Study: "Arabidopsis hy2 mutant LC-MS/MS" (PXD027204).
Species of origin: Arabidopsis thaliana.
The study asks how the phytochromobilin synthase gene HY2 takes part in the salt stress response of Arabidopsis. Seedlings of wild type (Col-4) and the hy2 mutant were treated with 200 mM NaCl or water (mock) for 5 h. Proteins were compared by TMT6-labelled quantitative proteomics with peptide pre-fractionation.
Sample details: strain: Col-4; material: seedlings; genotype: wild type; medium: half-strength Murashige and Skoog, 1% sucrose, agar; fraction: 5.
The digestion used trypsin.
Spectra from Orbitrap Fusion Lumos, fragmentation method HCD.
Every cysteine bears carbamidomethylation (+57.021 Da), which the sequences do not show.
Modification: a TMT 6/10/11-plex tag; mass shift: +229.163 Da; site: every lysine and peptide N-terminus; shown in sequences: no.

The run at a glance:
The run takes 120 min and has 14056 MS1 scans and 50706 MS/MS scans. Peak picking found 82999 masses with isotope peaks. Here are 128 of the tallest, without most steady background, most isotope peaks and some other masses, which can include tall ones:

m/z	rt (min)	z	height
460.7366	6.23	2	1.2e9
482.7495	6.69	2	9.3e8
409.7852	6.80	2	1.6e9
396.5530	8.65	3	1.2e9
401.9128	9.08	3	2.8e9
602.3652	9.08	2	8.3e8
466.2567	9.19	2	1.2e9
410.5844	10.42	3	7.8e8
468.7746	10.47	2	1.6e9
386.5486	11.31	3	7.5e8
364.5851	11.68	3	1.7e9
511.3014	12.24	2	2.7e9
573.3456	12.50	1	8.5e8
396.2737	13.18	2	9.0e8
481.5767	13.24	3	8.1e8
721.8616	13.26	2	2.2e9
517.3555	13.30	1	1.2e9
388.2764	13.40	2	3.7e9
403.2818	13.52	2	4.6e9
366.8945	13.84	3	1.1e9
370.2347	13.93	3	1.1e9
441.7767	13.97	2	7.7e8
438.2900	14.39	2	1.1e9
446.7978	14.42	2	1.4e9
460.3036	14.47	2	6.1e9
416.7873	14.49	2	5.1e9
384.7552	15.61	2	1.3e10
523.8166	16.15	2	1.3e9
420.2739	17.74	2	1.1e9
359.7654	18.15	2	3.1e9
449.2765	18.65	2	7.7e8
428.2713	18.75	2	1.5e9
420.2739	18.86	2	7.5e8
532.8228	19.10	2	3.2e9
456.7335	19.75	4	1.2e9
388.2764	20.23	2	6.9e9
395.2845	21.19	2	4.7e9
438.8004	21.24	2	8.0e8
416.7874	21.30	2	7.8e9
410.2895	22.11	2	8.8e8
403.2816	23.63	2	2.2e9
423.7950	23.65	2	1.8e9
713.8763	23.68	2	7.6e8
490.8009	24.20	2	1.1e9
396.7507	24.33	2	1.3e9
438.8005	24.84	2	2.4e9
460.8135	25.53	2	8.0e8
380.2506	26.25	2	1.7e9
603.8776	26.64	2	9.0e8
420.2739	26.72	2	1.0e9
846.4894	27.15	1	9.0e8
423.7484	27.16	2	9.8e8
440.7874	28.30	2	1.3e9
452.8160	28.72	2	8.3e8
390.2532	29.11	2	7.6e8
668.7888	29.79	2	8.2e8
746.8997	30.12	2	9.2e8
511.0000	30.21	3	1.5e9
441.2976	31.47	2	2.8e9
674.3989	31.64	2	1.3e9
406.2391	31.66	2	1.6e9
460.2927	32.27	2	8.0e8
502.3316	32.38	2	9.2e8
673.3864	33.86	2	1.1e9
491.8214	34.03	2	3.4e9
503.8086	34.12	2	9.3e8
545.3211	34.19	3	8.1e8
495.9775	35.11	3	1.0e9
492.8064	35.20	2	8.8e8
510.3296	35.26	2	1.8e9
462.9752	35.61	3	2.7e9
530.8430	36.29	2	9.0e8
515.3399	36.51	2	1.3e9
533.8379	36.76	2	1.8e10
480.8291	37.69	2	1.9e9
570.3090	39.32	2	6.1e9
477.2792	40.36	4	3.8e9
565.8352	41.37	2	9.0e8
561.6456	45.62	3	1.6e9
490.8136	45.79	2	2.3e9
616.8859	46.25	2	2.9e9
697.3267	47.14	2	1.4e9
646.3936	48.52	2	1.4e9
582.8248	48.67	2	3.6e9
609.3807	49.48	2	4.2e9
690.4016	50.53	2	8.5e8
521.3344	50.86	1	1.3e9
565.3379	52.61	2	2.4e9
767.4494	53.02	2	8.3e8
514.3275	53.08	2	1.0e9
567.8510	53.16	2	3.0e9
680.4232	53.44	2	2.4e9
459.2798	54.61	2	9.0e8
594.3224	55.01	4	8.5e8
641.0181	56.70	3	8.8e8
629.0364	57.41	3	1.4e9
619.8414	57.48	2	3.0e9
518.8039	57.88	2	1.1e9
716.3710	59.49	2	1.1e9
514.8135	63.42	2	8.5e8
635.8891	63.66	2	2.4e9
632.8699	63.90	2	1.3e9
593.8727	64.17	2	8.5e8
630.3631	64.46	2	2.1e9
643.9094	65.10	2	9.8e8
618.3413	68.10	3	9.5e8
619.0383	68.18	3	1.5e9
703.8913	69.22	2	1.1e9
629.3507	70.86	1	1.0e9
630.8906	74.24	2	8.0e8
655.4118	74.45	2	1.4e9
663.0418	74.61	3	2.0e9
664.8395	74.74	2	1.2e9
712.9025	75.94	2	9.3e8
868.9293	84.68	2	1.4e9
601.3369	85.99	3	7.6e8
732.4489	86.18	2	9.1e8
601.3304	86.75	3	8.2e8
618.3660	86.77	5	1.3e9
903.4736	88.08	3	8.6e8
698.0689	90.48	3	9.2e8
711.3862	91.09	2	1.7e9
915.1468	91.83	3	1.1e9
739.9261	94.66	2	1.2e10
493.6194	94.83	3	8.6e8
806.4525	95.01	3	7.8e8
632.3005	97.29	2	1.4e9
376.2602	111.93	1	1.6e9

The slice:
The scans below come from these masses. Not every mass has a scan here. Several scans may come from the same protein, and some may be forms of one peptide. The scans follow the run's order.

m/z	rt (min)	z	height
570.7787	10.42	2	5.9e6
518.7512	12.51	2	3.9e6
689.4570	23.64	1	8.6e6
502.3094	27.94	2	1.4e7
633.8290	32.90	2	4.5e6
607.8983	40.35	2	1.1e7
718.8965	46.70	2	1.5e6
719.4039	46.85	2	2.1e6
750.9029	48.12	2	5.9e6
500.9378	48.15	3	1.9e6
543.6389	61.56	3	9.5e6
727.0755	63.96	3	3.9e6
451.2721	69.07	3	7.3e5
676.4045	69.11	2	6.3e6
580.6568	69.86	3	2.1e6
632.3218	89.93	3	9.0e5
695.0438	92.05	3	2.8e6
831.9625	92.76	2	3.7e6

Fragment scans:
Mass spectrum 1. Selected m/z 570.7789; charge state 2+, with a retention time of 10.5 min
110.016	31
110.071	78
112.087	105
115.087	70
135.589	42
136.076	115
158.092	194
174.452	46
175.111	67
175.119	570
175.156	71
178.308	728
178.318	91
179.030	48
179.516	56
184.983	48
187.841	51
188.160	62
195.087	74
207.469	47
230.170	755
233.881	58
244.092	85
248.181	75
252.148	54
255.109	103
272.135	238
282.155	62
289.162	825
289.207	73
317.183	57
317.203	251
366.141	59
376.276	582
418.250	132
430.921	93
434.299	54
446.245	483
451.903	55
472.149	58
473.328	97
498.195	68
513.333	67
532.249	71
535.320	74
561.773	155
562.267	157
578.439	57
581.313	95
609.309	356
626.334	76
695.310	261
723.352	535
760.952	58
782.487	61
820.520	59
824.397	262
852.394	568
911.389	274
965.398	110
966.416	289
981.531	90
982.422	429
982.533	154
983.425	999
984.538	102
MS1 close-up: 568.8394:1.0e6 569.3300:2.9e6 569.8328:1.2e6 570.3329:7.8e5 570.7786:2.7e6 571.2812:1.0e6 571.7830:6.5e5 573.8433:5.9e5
Candidate: SEYNENR
Assignment confidence: secure
Protein: Purine permease 14 (PUP14, Q9FXH5)
Matched peaks:
- immonium R-NH3, 112.087
- immonium Y, 136.076
- y1-NH3, 158.092
- y1, 175.119
- whole tag, 230.170
- internal NE, 244.092
- y2-NH3, 272.135
- y2, 289.162
- a1, 289.207
- b1, 317.203
- a2, 418.250
- b2, 446.245
- y4, 532.249
- precursor-H2O²⁺, 561.773
- precursor-NH3²⁺, 562.267
- a3, 581.313
- b3, 609.309
- y5, 695.310
- b4, 723.352
- a5, 824.397
- b5, 852.394

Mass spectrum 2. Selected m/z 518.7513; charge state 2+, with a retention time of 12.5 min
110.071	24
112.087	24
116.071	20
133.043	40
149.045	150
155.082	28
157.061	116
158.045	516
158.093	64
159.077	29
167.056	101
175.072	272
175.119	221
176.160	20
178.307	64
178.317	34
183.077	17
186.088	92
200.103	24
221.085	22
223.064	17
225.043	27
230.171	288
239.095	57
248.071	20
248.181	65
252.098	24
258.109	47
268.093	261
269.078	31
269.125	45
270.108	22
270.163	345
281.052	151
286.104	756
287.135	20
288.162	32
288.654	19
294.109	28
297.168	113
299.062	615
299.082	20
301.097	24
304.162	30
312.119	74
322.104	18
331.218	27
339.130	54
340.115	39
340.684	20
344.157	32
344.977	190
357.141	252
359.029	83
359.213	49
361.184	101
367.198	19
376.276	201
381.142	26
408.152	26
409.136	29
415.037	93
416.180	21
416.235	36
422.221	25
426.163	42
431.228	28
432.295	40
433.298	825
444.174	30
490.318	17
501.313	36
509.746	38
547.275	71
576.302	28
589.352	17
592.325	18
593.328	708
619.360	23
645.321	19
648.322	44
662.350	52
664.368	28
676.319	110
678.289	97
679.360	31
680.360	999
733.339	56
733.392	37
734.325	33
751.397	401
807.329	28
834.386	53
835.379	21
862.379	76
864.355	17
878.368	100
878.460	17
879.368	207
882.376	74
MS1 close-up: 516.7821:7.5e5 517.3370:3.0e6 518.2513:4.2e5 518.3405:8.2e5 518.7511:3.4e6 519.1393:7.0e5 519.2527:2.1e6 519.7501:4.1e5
Candidate: EGMEGER
Assignment confidence: favoured
Protein: Isoleucine--tRNA ligase, cytoplasmic (At4g10320, F4JLM5), if the peptide is right
Matched peaks:
- immonium R-NH3, 112.087
- y1-NH3, 158.093
- y1, 175.119
- whole tag, 230.171
- y2-NH3, 287.135
- y2, 304.162
- a1, 331.218
- y3-NH3, 344.157
- b1, 359.213
- y3, 361.184
- b2, 416.235
- precursor-H2O²⁺, 509.746
- b3, 547.275
- a4, 648.322
- b4, 676.319
- y6, 678.289
- b5, 733.339
- a6, 834.386
- b6, 862.379

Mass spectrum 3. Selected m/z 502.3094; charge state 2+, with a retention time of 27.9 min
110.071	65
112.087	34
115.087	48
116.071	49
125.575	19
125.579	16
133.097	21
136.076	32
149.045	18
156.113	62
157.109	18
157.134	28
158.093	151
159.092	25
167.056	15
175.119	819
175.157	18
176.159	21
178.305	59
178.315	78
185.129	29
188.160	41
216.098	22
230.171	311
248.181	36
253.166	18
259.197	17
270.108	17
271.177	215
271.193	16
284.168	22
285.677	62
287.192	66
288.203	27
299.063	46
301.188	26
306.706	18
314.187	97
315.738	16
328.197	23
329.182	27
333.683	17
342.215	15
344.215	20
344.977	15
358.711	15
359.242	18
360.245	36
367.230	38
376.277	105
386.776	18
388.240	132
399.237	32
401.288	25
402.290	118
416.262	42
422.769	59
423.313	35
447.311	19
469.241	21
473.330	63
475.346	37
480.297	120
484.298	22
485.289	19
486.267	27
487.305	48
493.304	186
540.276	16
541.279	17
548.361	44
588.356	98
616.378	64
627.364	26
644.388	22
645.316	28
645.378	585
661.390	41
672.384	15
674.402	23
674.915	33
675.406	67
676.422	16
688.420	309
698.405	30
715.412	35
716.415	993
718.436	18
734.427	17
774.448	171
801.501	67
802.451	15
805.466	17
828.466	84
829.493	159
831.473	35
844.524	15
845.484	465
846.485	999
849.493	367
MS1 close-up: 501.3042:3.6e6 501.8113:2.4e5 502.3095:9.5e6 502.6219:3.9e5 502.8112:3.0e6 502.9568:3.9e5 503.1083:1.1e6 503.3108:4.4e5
Candidate: GTISGAIR
Assignment confidence: favoured
Protein: DNA-directed RNA polymerase subunit beta (rpoB, P50546), if the peptide is right
Matched peaks:
- immonium R-NH3, 112.087
- y1-H2O, 157.109
- internal AI-CO, 157.134
- y1-NH3, 158.093
- y1, 175.119
- internal AI, 185.129
- internal SGA, 216.098
- whole tag, 230.171
- a1, 259.197
- y2-NH3, 271.177
- b1, 287.192
- y2, 288.203
- internal ISGA, 329.182
- y3-NH3, 342.215
- y3, 359.242
- a2, 360.245
- b2, 388.240
- y4-NH3, 399.237
- y4, 416.262
- a3, 473.330
- y5-NH3, 486.267
- precursor-H2O²⁺, 493.304
- b4, 588.356
- y6, 616.378
- b5-H2O, 627.364
- b5, 645.378
- a6, 688.420
- b6-H2O, 698.405
- b6, 716.415
- a7, 801.501
- b7, 829.493

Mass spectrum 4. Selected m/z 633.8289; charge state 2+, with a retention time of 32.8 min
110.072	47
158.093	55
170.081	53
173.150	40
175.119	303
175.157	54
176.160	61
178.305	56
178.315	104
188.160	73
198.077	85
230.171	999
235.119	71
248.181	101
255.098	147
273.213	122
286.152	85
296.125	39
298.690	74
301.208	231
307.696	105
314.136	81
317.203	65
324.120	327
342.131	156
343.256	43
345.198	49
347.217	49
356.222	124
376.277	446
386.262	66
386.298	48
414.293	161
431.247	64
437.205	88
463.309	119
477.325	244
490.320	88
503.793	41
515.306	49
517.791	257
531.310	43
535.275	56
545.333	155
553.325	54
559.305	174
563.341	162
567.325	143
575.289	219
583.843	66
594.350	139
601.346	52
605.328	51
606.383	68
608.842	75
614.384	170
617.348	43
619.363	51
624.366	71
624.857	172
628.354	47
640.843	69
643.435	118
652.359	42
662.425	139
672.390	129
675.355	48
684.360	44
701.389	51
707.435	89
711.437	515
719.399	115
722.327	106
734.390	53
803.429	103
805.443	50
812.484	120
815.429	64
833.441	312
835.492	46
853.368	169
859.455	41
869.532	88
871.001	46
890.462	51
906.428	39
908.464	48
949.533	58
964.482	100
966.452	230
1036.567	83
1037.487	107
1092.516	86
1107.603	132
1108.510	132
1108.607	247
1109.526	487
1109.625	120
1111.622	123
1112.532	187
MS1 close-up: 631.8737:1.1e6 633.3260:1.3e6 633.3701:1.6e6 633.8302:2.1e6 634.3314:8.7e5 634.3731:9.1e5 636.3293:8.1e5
Candidate: ALMSSNMQR
Assignment confidence: secure
Protein: DNA-directed RNA polymerase subunit beta (rpoB, P50546)
Matched peaks:
- y1-NH3, 158.093
- y1, 175.119
- whole tag, 230.171
- a1, 273.213
- y2-NH3, 286.152
- b1, 301.208
- a2, 386.298
- b2, 414.293
- b3, 545.333
- b5-H2O, 701.389
- b5, 719.399
- y6, 722.327
- a6, 805.443
- b6-H2O, 815.429
- b6, 833.441
- y7, 853.368
- b7, 964.482
- y8, 966.452
Apparently also in the isolation window: SNQIMSK [z=2] - y1 376.277, b2 431.247, y2 463.309, b3 559.305, y3 594.350, b4 672.390, y4 707.435, b5 803.429, y5 835.492, b6 890.462, y6 949.533

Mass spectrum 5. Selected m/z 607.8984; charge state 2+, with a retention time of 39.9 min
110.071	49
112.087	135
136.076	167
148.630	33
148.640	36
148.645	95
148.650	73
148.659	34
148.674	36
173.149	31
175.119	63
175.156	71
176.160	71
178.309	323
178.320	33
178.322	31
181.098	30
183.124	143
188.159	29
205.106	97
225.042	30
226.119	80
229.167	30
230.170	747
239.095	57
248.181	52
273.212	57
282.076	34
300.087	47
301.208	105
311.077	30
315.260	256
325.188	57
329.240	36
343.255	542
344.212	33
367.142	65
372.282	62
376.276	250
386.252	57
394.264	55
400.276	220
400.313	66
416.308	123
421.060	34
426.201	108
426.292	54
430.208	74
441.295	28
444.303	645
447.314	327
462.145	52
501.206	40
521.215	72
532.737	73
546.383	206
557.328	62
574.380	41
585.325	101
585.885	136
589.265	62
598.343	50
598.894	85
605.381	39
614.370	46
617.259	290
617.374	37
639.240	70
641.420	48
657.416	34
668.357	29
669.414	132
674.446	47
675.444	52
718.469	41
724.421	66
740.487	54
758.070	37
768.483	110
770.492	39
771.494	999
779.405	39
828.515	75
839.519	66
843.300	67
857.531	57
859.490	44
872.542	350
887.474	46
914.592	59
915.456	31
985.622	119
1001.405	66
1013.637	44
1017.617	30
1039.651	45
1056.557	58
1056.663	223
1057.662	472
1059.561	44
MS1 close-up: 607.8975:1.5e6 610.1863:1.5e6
Candidate: LTPQVAK
Assignment confidence: secure
Protein: DNA-directed RNA polymerase subunit beta (rpoB, P50546)
Matched peaks:
- whole tag, 230.170
- a1, 315.260
- internal PQV, 325.188
- b1, 343.255
- y1, 376.276
- y5²⁺, 386.252
- a2, 416.308
- b2-H2O, 426.292
- b2, 444.303
- y2, 447.314
- y3, 546.383
- precursor-H2O²⁺, 598.894
- a4, 641.420
- y4-NH3, 657.416
- b4, 669.414
- y4, 674.446
- a5, 740.487
- b5, 768.483
- y5, 771.494
- b6, 839.519
- y6, 872.542

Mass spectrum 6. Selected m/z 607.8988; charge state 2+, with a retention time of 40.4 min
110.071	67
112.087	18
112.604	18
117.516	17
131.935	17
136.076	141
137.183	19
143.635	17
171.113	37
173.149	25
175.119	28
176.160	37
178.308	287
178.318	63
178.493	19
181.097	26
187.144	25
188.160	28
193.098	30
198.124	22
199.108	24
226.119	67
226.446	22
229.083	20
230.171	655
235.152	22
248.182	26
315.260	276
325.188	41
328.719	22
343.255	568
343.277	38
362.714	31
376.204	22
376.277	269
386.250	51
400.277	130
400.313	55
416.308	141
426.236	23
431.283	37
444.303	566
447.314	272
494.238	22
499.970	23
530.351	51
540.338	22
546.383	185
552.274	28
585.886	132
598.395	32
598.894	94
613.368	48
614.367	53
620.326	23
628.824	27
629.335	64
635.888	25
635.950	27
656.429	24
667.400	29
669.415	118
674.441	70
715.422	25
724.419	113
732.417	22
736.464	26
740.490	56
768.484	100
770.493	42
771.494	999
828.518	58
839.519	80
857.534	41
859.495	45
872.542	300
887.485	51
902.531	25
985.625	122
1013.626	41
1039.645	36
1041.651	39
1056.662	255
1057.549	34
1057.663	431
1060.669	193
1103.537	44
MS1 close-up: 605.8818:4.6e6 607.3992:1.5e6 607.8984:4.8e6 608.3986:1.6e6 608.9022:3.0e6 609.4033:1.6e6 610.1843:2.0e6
Same precursor as scan 5. Recurring here: scan 5's b6, y1, y2, y3, y4, y5, y5²⁺ and y6.
Candidate: LTPQVAK
Assignment confidence: secure
Protein: DNA-directed RNA polymerase subunit beta (rpoB, P50546)
Matched peaks:
- internal VA, 171.113
- internal TP-H2O, 181.097
- internal PQ-CO, 198.124
- internal TP, 199.108
- internal PQ, 226.119
- whole tag, 230.171
- a1, 315.260
- internal PQV, 325.188
- b1, 343.255
- y1, 376.277
- y5²⁺, 386.250
- a2, 416.308
- internal TPQV, 426.236
- b2, 444.303
- y2, 447.314
- y3, 546.383
- precursor-H2O²⁺, 598.894
- y4-H2O, 656.429
- b4, 669.415
- y4, 674.441
- a5, 740.490
- b5, 768.484
- y5, 771.494
- b6, 839.519
- y6, 872.542

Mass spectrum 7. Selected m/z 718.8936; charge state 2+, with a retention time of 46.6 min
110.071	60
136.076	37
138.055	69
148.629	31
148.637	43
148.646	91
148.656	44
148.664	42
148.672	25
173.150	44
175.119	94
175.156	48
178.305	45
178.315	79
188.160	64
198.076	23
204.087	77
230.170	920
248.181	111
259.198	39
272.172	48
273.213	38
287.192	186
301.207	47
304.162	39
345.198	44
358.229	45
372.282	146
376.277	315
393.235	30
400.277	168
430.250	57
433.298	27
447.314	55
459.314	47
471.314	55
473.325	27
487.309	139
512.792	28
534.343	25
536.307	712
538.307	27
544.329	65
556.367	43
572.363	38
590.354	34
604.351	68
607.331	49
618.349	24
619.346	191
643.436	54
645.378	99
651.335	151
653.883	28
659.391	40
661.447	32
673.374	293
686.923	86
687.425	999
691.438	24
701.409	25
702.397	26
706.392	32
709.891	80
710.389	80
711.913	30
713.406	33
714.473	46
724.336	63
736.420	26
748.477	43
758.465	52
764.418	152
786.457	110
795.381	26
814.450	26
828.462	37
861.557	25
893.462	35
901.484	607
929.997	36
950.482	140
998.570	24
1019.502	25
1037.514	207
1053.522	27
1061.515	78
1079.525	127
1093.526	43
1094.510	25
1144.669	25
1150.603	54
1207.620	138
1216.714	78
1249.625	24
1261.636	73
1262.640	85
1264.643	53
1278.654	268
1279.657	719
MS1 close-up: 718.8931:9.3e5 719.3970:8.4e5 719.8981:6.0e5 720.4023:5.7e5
Candidate: GLSGEIDCK
Assignment confidence: secure
Protein: Beta-1,2-xylosyltransferase (XYLT, Q9LDH0)
Matched peaks:
- whole tag, 230.170
- a1, 259.198
- b1, 287.192
- a2, 372.282
- y1, 376.277
- b2, 400.277
- a3, 459.314
- b3, 487.309
- y2, 536.307
- b4, 544.329
- a5, 645.378
- y3, 651.335
- b5, 673.374
- precursor-H2O²⁺, 709.891
- precursor-NH3²⁺, 710.389
- a6, 758.465
- y4, 764.418
- b6, 786.457
- y5, 893.462
- b7, 901.484
- y6, 950.482
- y7-H2O, 1019.502
- y7, 1037.514
- b8, 1061.515
- y8, 1150.603

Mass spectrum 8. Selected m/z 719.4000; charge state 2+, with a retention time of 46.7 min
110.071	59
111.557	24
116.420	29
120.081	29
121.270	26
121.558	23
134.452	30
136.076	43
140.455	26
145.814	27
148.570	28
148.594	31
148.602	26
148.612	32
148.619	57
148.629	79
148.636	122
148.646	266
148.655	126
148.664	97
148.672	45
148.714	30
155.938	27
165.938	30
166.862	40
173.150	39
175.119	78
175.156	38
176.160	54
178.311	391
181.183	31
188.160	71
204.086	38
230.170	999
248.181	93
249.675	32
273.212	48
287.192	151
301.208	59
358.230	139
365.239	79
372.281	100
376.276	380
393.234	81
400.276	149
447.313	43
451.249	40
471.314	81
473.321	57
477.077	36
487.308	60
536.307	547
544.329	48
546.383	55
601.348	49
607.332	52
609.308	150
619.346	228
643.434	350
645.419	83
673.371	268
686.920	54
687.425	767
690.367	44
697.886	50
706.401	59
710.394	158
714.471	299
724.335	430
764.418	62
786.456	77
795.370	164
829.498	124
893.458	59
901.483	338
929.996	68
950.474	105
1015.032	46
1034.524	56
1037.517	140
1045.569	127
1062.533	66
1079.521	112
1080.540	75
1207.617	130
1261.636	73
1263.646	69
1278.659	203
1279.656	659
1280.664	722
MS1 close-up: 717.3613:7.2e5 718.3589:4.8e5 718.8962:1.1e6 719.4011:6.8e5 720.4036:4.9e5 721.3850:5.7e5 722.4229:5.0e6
Candidate: GLSGEIDCK isolated at M+1
Assignment confidence: secure
Protein: Beta-1,2-xylosyltransferase (XYLT, Q9LDH0)
Matched peaks:
- whole tag, 230.170
- b1, 287.192
- a2, 372.281
- y1, 376.276
- b2, 400.276
- b3, 487.308
- y2, 536.307
- b4, 544.329
- b5, 673.371
- y4, 764.418
- b6, 786.456
- y5, 893.458
- b7, 901.483
- y6, 950.474
- y7, 1037.517

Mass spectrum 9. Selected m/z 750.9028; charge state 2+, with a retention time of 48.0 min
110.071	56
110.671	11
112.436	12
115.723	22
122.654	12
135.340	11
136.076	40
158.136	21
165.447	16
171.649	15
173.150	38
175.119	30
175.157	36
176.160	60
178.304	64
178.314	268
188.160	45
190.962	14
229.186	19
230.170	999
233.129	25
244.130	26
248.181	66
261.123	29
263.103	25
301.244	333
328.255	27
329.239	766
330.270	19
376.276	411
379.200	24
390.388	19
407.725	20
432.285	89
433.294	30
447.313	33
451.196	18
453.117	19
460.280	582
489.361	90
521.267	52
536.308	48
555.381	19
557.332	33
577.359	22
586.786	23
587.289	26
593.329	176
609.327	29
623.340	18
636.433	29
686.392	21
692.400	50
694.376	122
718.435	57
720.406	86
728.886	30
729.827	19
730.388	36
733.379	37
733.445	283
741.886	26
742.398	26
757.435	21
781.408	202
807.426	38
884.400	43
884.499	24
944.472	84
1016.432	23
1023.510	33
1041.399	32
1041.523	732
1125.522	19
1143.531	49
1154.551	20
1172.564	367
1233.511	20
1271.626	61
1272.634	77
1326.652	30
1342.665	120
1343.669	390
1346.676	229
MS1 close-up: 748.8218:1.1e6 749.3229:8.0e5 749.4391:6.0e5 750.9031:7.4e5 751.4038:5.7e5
Candidate: VMPYSTGCK
Assignment confidence: secure
Protein: Isoleucine--tRNA ligase, cytoplasmic (At4g10320, F4JLM5)
Matched peaks:
- immonium Y, 136.076
- whole tag, 230.170
- internal PY-CO, 233.129
- internal PY, 261.123
- a1, 301.244
- b1, 329.239
- y1, 376.276
- a2, 432.285
- b2, 460.280
- y7²⁺, 521.267
- y2, 536.308
- b3, 557.332
- y8²⁺, 586.786
- y8²⁺ 13C, 587.289
- y3, 593.329
- y4, 694.376
- y5, 781.408
- b5, 807.426
- y6, 944.472
- y7-H2O, 1023.510
- y7, 1041.523
- b8, 1125.522
- y8-H2O, 1154.551
- y8, 1172.564

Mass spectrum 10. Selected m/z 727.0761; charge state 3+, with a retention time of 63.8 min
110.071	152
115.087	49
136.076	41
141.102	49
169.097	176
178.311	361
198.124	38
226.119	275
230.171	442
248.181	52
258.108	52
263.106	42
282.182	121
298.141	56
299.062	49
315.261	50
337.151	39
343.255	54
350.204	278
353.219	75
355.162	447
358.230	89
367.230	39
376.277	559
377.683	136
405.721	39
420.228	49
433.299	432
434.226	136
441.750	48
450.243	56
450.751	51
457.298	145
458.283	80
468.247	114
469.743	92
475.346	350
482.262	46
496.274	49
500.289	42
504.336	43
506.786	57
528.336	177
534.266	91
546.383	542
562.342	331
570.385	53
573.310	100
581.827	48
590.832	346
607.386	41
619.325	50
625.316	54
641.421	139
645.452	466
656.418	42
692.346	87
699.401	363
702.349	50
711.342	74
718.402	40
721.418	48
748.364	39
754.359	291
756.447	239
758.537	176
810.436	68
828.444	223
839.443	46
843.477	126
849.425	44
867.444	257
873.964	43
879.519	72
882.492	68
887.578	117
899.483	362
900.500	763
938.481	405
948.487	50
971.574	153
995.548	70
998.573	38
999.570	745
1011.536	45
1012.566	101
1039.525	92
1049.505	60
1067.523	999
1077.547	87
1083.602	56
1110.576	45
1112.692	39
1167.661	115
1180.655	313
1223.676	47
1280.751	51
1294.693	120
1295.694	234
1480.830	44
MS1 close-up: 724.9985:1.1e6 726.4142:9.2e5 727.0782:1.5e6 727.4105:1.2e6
Candidate: QVALDSGVPAIAEHEGK
Assignment confidence: secure
Protein: DNA-directed RNA polymerase subunit beta (rpoB, P50546)
Matched peaks:
- immonium H, 110.071
- internal PA-CO, 141.102
- internal PA, 169.097
- whole tag, 230.171
- internal PAI, 282.182
- y4²⁺, 350.204
- internal PAIA, 353.219
- b1, 358.230
- y1, 376.277
- y5-H2O²⁺, 405.721
- y2, 433.299
- y6²⁺, 450.243
- b2, 457.298
- internal PAIAE, 482.262
- y7²⁺, 506.786
- b3, 528.336
- y3, 562.342
- y9-H2O²⁺, 581.827
- y9²⁺, 590.832
- internal PAIAEH, 619.325
- b4, 641.421
- y4, 699.401
- b5, 756.447
- y5-H2O, 810.436
- y5, 828.444
- b6, 843.477
- b15²⁺, 873.964
- b7-H2O, 882.492
- y6, 899.483
- b7, 900.500
- a8, 971.574
- y7-NH3, 995.548
- b8, 999.570
- y7, 1012.566
- y8, 1083.602
- b10, 1167.661
- y9, 1180.655
- b11, 1280.751
- b13, 1480.830
Apparently also in the isolation window: LDDEFVQK [z=2] - b2 458.283, y2 504.336, b3 573.310, b4 702.349, b5 849.425, y5 879.519, b6 948.487

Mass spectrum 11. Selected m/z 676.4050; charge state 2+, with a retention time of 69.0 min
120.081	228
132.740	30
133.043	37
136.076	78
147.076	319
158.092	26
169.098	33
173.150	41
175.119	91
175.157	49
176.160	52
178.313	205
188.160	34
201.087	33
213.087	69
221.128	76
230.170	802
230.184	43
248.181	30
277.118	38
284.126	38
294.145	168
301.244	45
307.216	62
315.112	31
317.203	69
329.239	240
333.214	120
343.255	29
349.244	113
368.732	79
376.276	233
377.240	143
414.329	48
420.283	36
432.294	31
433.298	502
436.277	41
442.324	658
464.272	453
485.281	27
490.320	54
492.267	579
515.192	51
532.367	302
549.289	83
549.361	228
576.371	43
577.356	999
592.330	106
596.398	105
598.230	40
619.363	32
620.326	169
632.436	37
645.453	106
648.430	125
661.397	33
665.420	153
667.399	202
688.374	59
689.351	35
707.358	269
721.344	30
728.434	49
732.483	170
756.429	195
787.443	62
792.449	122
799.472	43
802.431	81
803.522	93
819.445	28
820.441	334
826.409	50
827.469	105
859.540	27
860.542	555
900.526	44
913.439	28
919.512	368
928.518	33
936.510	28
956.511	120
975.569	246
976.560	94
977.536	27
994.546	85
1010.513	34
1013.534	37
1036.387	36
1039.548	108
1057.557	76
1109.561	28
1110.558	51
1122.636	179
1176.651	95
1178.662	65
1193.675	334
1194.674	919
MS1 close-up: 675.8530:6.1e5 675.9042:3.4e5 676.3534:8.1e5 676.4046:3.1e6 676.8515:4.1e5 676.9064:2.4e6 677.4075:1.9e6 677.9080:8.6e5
Candidate: FN[Deamidated]GASLVGK
Assignment confidence: secure
Protein: Isoleucine--tRNA ligase, cytoplasmic (At4g10320, F4JLM5)
Matched peaks:
- immonium F, 120.081
- whole tag, 230.170
- a1, 349.244
- y1, 376.276
- b1, 377.240
- y2, 433.298
- a2, 464.272
- b2, 492.267
- y3, 532.367
- b3, 549.289
- a4, 592.330
- b4, 620.326
- y4, 645.453
- precursor-H2O²⁺, 667.399
- b5-H2O, 689.351
- b5, 707.358
- y5, 732.483
- a6, 792.449
- b6-H2O, 802.431
- y6, 803.522
- b6, 820.441
- y7, 860.542
- b7, 919.512
- y8, 975.569

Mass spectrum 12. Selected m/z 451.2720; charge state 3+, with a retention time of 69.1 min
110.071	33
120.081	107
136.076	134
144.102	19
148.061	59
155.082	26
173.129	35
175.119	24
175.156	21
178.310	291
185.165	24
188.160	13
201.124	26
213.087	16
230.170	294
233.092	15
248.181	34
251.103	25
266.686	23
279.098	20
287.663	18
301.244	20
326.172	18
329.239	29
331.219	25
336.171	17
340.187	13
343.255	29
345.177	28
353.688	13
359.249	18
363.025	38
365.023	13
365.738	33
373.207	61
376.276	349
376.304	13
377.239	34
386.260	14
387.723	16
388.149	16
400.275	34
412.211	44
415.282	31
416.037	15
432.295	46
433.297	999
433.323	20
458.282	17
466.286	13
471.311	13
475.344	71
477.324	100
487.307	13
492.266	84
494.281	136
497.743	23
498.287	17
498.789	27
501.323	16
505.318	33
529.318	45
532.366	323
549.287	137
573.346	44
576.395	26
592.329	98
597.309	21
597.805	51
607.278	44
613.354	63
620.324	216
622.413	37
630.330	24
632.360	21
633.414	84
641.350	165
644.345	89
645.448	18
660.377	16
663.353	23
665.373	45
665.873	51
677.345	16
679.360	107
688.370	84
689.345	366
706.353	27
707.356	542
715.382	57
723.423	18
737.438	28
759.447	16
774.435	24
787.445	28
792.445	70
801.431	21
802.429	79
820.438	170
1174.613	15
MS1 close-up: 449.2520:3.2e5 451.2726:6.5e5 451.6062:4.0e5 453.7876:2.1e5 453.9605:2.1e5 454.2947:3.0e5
Same neutral mass as scan 11, in a different charge state and at about the same time. Recurring here: that scan's b3, b4, b5, b6, y1, y2, y3 and y4.
Candidate: FN[Deamidated]GASLVGK
Assignment confidence: secure
Protein: Isoleucine--tRNA ligase, cytoplasmic (At4g10320, F4JLM5)
Matched peaks:
- immonium F, 120.081
- internal SL-CO, 173.129
- internal SL, 201.124
- whole tag, 230.170
- y3²⁺, 266.686
- y1-NH3, 359.249
- y1, 376.276
- b1, 377.239
- y2, 433.297
- b2, 492.266
- y3, 532.366
- b3, 549.287
- a4, 592.329
- b4, 620.324
- y4, 645.448
- a5, 679.360
- b5-H2O, 689.345
- b5, 707.356
- a6, 792.445
- b6-H2O, 802.429
- b6, 820.438

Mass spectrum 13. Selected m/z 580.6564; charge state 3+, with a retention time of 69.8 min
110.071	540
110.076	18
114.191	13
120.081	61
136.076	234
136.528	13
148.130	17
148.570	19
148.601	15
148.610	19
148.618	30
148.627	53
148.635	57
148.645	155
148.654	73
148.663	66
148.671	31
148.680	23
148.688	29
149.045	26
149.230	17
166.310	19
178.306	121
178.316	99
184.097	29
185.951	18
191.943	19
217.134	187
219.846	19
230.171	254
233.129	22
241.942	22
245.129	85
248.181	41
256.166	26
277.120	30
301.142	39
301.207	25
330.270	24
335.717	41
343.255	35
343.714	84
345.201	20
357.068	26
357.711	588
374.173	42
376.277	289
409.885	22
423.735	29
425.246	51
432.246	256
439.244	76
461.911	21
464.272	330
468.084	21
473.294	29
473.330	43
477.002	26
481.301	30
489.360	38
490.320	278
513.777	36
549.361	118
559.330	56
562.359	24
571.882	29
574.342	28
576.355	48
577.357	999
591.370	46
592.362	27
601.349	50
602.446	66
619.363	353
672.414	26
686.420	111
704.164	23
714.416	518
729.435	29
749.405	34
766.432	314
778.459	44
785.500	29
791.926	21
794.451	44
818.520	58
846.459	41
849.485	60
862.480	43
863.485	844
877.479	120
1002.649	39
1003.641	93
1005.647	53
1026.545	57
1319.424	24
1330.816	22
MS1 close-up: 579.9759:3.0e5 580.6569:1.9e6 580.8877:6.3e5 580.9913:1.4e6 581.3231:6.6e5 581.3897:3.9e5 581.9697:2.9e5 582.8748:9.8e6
Candidate: AYIHYPFENK
Assignment confidence: secure
Protein: Isoleucine--tRNA ligase, cytoplasmic (At4g10320, F4JLM5)
Matched peaks:
- immonium H, 110.071
- immonium F, 120.081
- immonium Y, 136.076
- internal PF-CO, 217.134
- whole tag, 230.171
- internal PF, 245.129
- internal FE, 277.120
- b1, 301.207
- b4²⁺, 357.711
- internal PFE, 374.173
- y1, 376.277
- y5-NH3²⁺, 423.735
- y5²⁺, 432.246
- b5²⁺, 439.244
- b2, 464.272
- y2-NH3, 473.294
- y2, 490.320
- y6²⁺, 513.777
- a3, 549.361
- b3, 577.357
- y3-H2O, 601.349
- y3, 619.363
- a4, 686.420
- b4, 714.416
- y4-NH3, 749.405
- y4, 766.432
- y5-NH3, 846.459
- a5, 849.485
- y5, 863.485
- b5, 877.479
- y6, 1026.545

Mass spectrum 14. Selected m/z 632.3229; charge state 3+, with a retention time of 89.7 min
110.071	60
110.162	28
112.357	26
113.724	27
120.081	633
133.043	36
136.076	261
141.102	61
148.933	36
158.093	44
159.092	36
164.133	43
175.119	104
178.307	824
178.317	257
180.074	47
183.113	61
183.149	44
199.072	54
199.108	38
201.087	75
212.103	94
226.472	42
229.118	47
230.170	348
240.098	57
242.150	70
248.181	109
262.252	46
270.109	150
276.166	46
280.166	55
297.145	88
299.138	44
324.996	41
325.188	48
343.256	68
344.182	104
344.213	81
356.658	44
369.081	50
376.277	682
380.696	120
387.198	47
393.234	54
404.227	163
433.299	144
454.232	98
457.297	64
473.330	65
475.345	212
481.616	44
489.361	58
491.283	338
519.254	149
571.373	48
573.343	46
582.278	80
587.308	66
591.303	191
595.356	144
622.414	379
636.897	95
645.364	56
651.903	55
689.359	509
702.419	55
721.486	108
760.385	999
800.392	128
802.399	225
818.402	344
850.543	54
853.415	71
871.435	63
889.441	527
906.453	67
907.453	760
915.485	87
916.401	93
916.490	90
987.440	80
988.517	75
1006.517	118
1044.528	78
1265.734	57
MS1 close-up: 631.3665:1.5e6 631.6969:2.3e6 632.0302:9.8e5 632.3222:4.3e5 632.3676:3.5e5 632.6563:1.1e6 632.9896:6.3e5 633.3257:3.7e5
Candidate: NFPGDFVAEGLDQTR
Assignment confidence: secure
Protein: Isoleucine--tRNA ligase, cytoplasmic (At4g10320, F4JLM5)
Matched peaks:
- immonium F, 120.081
- y1-NH3, 158.093
- y1, 175.119
- internal AE, 201.087
- internal LD, 229.118
- whole tag, 230.170
- internal PGD, 270.109
- y2, 276.166
- b1, 344.213
- y3-NH3, 387.198
- y3, 404.227
- b2, 491.283
- y4, 519.254
- b4, 645.364
- y6, 689.359
- b5, 760.385
- y7-H2O, 800.392
- y7, 818.402
- y8-H2O, 871.435
- y8, 889.441
- b6, 907.453
- y9, 988.517
- b7, 1006.517
Apparently also in the isolation window: ETMPNIQQVFVK [z=3] - y1 376.277, y2 475.345, b3 591.303, y3 622.414, y4 721.486, b5 802.399, b6 915.485

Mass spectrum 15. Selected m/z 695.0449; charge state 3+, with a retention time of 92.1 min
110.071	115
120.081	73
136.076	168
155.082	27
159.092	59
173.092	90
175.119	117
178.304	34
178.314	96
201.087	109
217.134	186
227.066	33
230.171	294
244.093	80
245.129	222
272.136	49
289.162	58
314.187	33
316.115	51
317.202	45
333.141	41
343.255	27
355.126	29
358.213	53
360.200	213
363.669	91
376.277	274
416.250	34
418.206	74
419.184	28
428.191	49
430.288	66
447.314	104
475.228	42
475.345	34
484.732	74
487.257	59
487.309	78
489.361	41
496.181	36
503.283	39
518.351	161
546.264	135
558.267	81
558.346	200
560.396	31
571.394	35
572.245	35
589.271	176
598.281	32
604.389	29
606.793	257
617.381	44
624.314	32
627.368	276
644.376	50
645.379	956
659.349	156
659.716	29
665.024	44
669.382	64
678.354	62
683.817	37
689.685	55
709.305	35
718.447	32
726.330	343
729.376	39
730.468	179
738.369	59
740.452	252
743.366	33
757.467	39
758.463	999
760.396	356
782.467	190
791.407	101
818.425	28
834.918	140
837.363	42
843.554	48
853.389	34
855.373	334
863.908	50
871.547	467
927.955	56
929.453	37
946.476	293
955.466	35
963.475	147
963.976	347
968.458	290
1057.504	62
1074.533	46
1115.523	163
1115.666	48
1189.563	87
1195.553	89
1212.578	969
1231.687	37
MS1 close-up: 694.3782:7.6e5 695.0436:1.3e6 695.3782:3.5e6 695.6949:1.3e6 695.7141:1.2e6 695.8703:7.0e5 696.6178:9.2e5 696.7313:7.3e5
Candidate: SIGASLIPFIEHNDANR
Assignment confidence: secure
Protein: DNA-directed RNA polymerase subunit beta (rpoB, P50546)
Matched peaks:
- immonium H, 110.071
- immonium F, 120.081
- y1, 175.119
- internal PF-CO, 217.134
- whole tag, 230.171
- internal PF, 245.129
- y2-NH3, 272.136
- y2, 289.162
- b1, 317.202
- internal IPF, 358.213
- y3, 360.200
- y6²⁺, 363.669
- y7-H2O²⁺, 419.184
- y7²⁺, 428.191
- b2, 430.288
- y4, 475.228
- y8²⁺, 484.732
- internal PFIE, 487.257
- b3, 487.309
- internal EHND, 496.181
- y9²⁺, 558.267
- b4, 558.346
- y5-NH3, 572.245
- y5, 589.271
- y10-NH3²⁺, 598.281
- y10²⁺, 606.793
- a5, 617.381
- internal PFIEH, 624.314
- b5-H2O, 627.368
- b5, 645.379
- y6-NH3, 709.305
- y6, 726.330
- a6, 730.468
- b6-H2O, 740.452
- b6, 758.463
- y15-H2O²⁺, 818.425
- y7-H2O, 837.363
- a7, 843.554
- y7, 855.373
- b7, 871.547
- y8, 968.458
- y9, 1115.523
- b9, 1115.666
- y10-NH3, 1195.553
- y10, 1212.578

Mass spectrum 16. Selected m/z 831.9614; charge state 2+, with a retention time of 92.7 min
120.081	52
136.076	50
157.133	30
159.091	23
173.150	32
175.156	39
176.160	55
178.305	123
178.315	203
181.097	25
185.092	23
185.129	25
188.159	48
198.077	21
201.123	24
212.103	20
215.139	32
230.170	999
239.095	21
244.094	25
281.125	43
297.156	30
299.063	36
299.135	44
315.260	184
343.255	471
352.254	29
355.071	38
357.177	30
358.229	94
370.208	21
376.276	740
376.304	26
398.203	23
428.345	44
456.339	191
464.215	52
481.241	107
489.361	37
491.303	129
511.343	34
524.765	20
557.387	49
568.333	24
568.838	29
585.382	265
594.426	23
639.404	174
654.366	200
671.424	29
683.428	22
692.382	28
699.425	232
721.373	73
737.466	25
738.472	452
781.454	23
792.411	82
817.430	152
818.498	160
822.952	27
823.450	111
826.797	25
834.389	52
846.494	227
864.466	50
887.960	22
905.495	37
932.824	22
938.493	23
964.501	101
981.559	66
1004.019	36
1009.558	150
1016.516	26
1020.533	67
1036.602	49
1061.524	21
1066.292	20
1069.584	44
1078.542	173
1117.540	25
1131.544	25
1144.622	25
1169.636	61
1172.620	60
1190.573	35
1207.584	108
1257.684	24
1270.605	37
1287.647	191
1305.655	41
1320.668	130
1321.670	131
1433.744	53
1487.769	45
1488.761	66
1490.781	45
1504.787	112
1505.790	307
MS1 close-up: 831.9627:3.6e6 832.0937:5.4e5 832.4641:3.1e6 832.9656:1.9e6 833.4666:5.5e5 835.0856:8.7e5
Candidate: LLENFYYDK
Assignment confidence: secure
Protein: Purine permease 14 (PUP14, Q9FXH5)
Matched peaks:
- immonium F, 120.081
- immonium Y, 136.076
- whole tag, 230.170
- internal EN, 244.094
- a1, 315.260
- b1, 343.255
- internal LEN, 357.177
- y1, 376.276
- a2, 428.345
- b2, 456.339
- y2, 491.303
- a3, 557.387
- b3, 585.382
- y3, 654.366
- b4, 699.425
- y4, 817.430
- a5, 818.498
- precursor-H2O²⁺, 822.952
- precursor-NH3²⁺, 823.450
- b5, 846.494
- y5, 964.501
- a6, 981.559
- b6, 1009.558
- y6-NH3, 1061.524
- y6, 1078.542
- a7, 1144.622
- b7, 1172.620
- y7, 1207.584
- b8, 1287.647
- y8, 1320.668
- y8 13C, 1321.670

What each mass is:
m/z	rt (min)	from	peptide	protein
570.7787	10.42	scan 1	SEYNENR	PUP14
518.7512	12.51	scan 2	EGMEGER (uncertain)	At4g10320, if the peptide is right
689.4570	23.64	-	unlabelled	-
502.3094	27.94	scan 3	GTISGAIR (uncertain)	rpoB, if the peptide is right
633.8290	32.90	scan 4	ALMSSNMQR	rpoB
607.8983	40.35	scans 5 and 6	LTPQVAK	rpoB
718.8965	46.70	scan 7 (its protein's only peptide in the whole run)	GLSGEIDCK	XYLT (rests on one peptide)
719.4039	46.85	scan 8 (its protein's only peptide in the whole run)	GLSGEIDCK isolated at M+1	XYLT (rests on one peptide)
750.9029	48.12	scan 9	VMPYSTGCK	At4g10320
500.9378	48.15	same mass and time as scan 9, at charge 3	VMPYSTGCK	At4g10320
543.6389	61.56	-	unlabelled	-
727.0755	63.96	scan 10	QVALDSGVPAIAEHEGK	rpoB
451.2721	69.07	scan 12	FN[Deamidated]GASLVGK	At4g10320
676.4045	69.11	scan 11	FN[Deamidated]GASLVGK	At4g10320
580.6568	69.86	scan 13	AYIHYPFENK	At4g10320
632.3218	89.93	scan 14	NFPGDFVAEGLDQTR	At4g10320
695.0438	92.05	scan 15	SIGASLIPFIEHNDANR	rpoB
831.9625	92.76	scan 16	LLENFYYDK	PUP14

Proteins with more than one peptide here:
- Scans 1 and 16: 2 peptides of Purine permease 14 (PUP14, Q9FXH5). These scans cover residues 65-73 and 77-83 of its 393 residues.
- Scans 4, 5, 6, 10 and 15: 4 peptides of DNA-directed RNA polymerase subunit beta (rpoB, P50546). These scans cover residues 527-552, 572-588 and 744-750 of its 1072 residues. Scan 3 may belong here too.
- Scans 9, 11, 12, 13 and 14: 4 peptides of Isoleucine--tRNA ligase, cytoplasmic (At4g10320, F4JLM5). These scans cover residues 179-187, 310-318, 568-577 and 583-597 of its 1190 residues. Scan 2 may belong here too.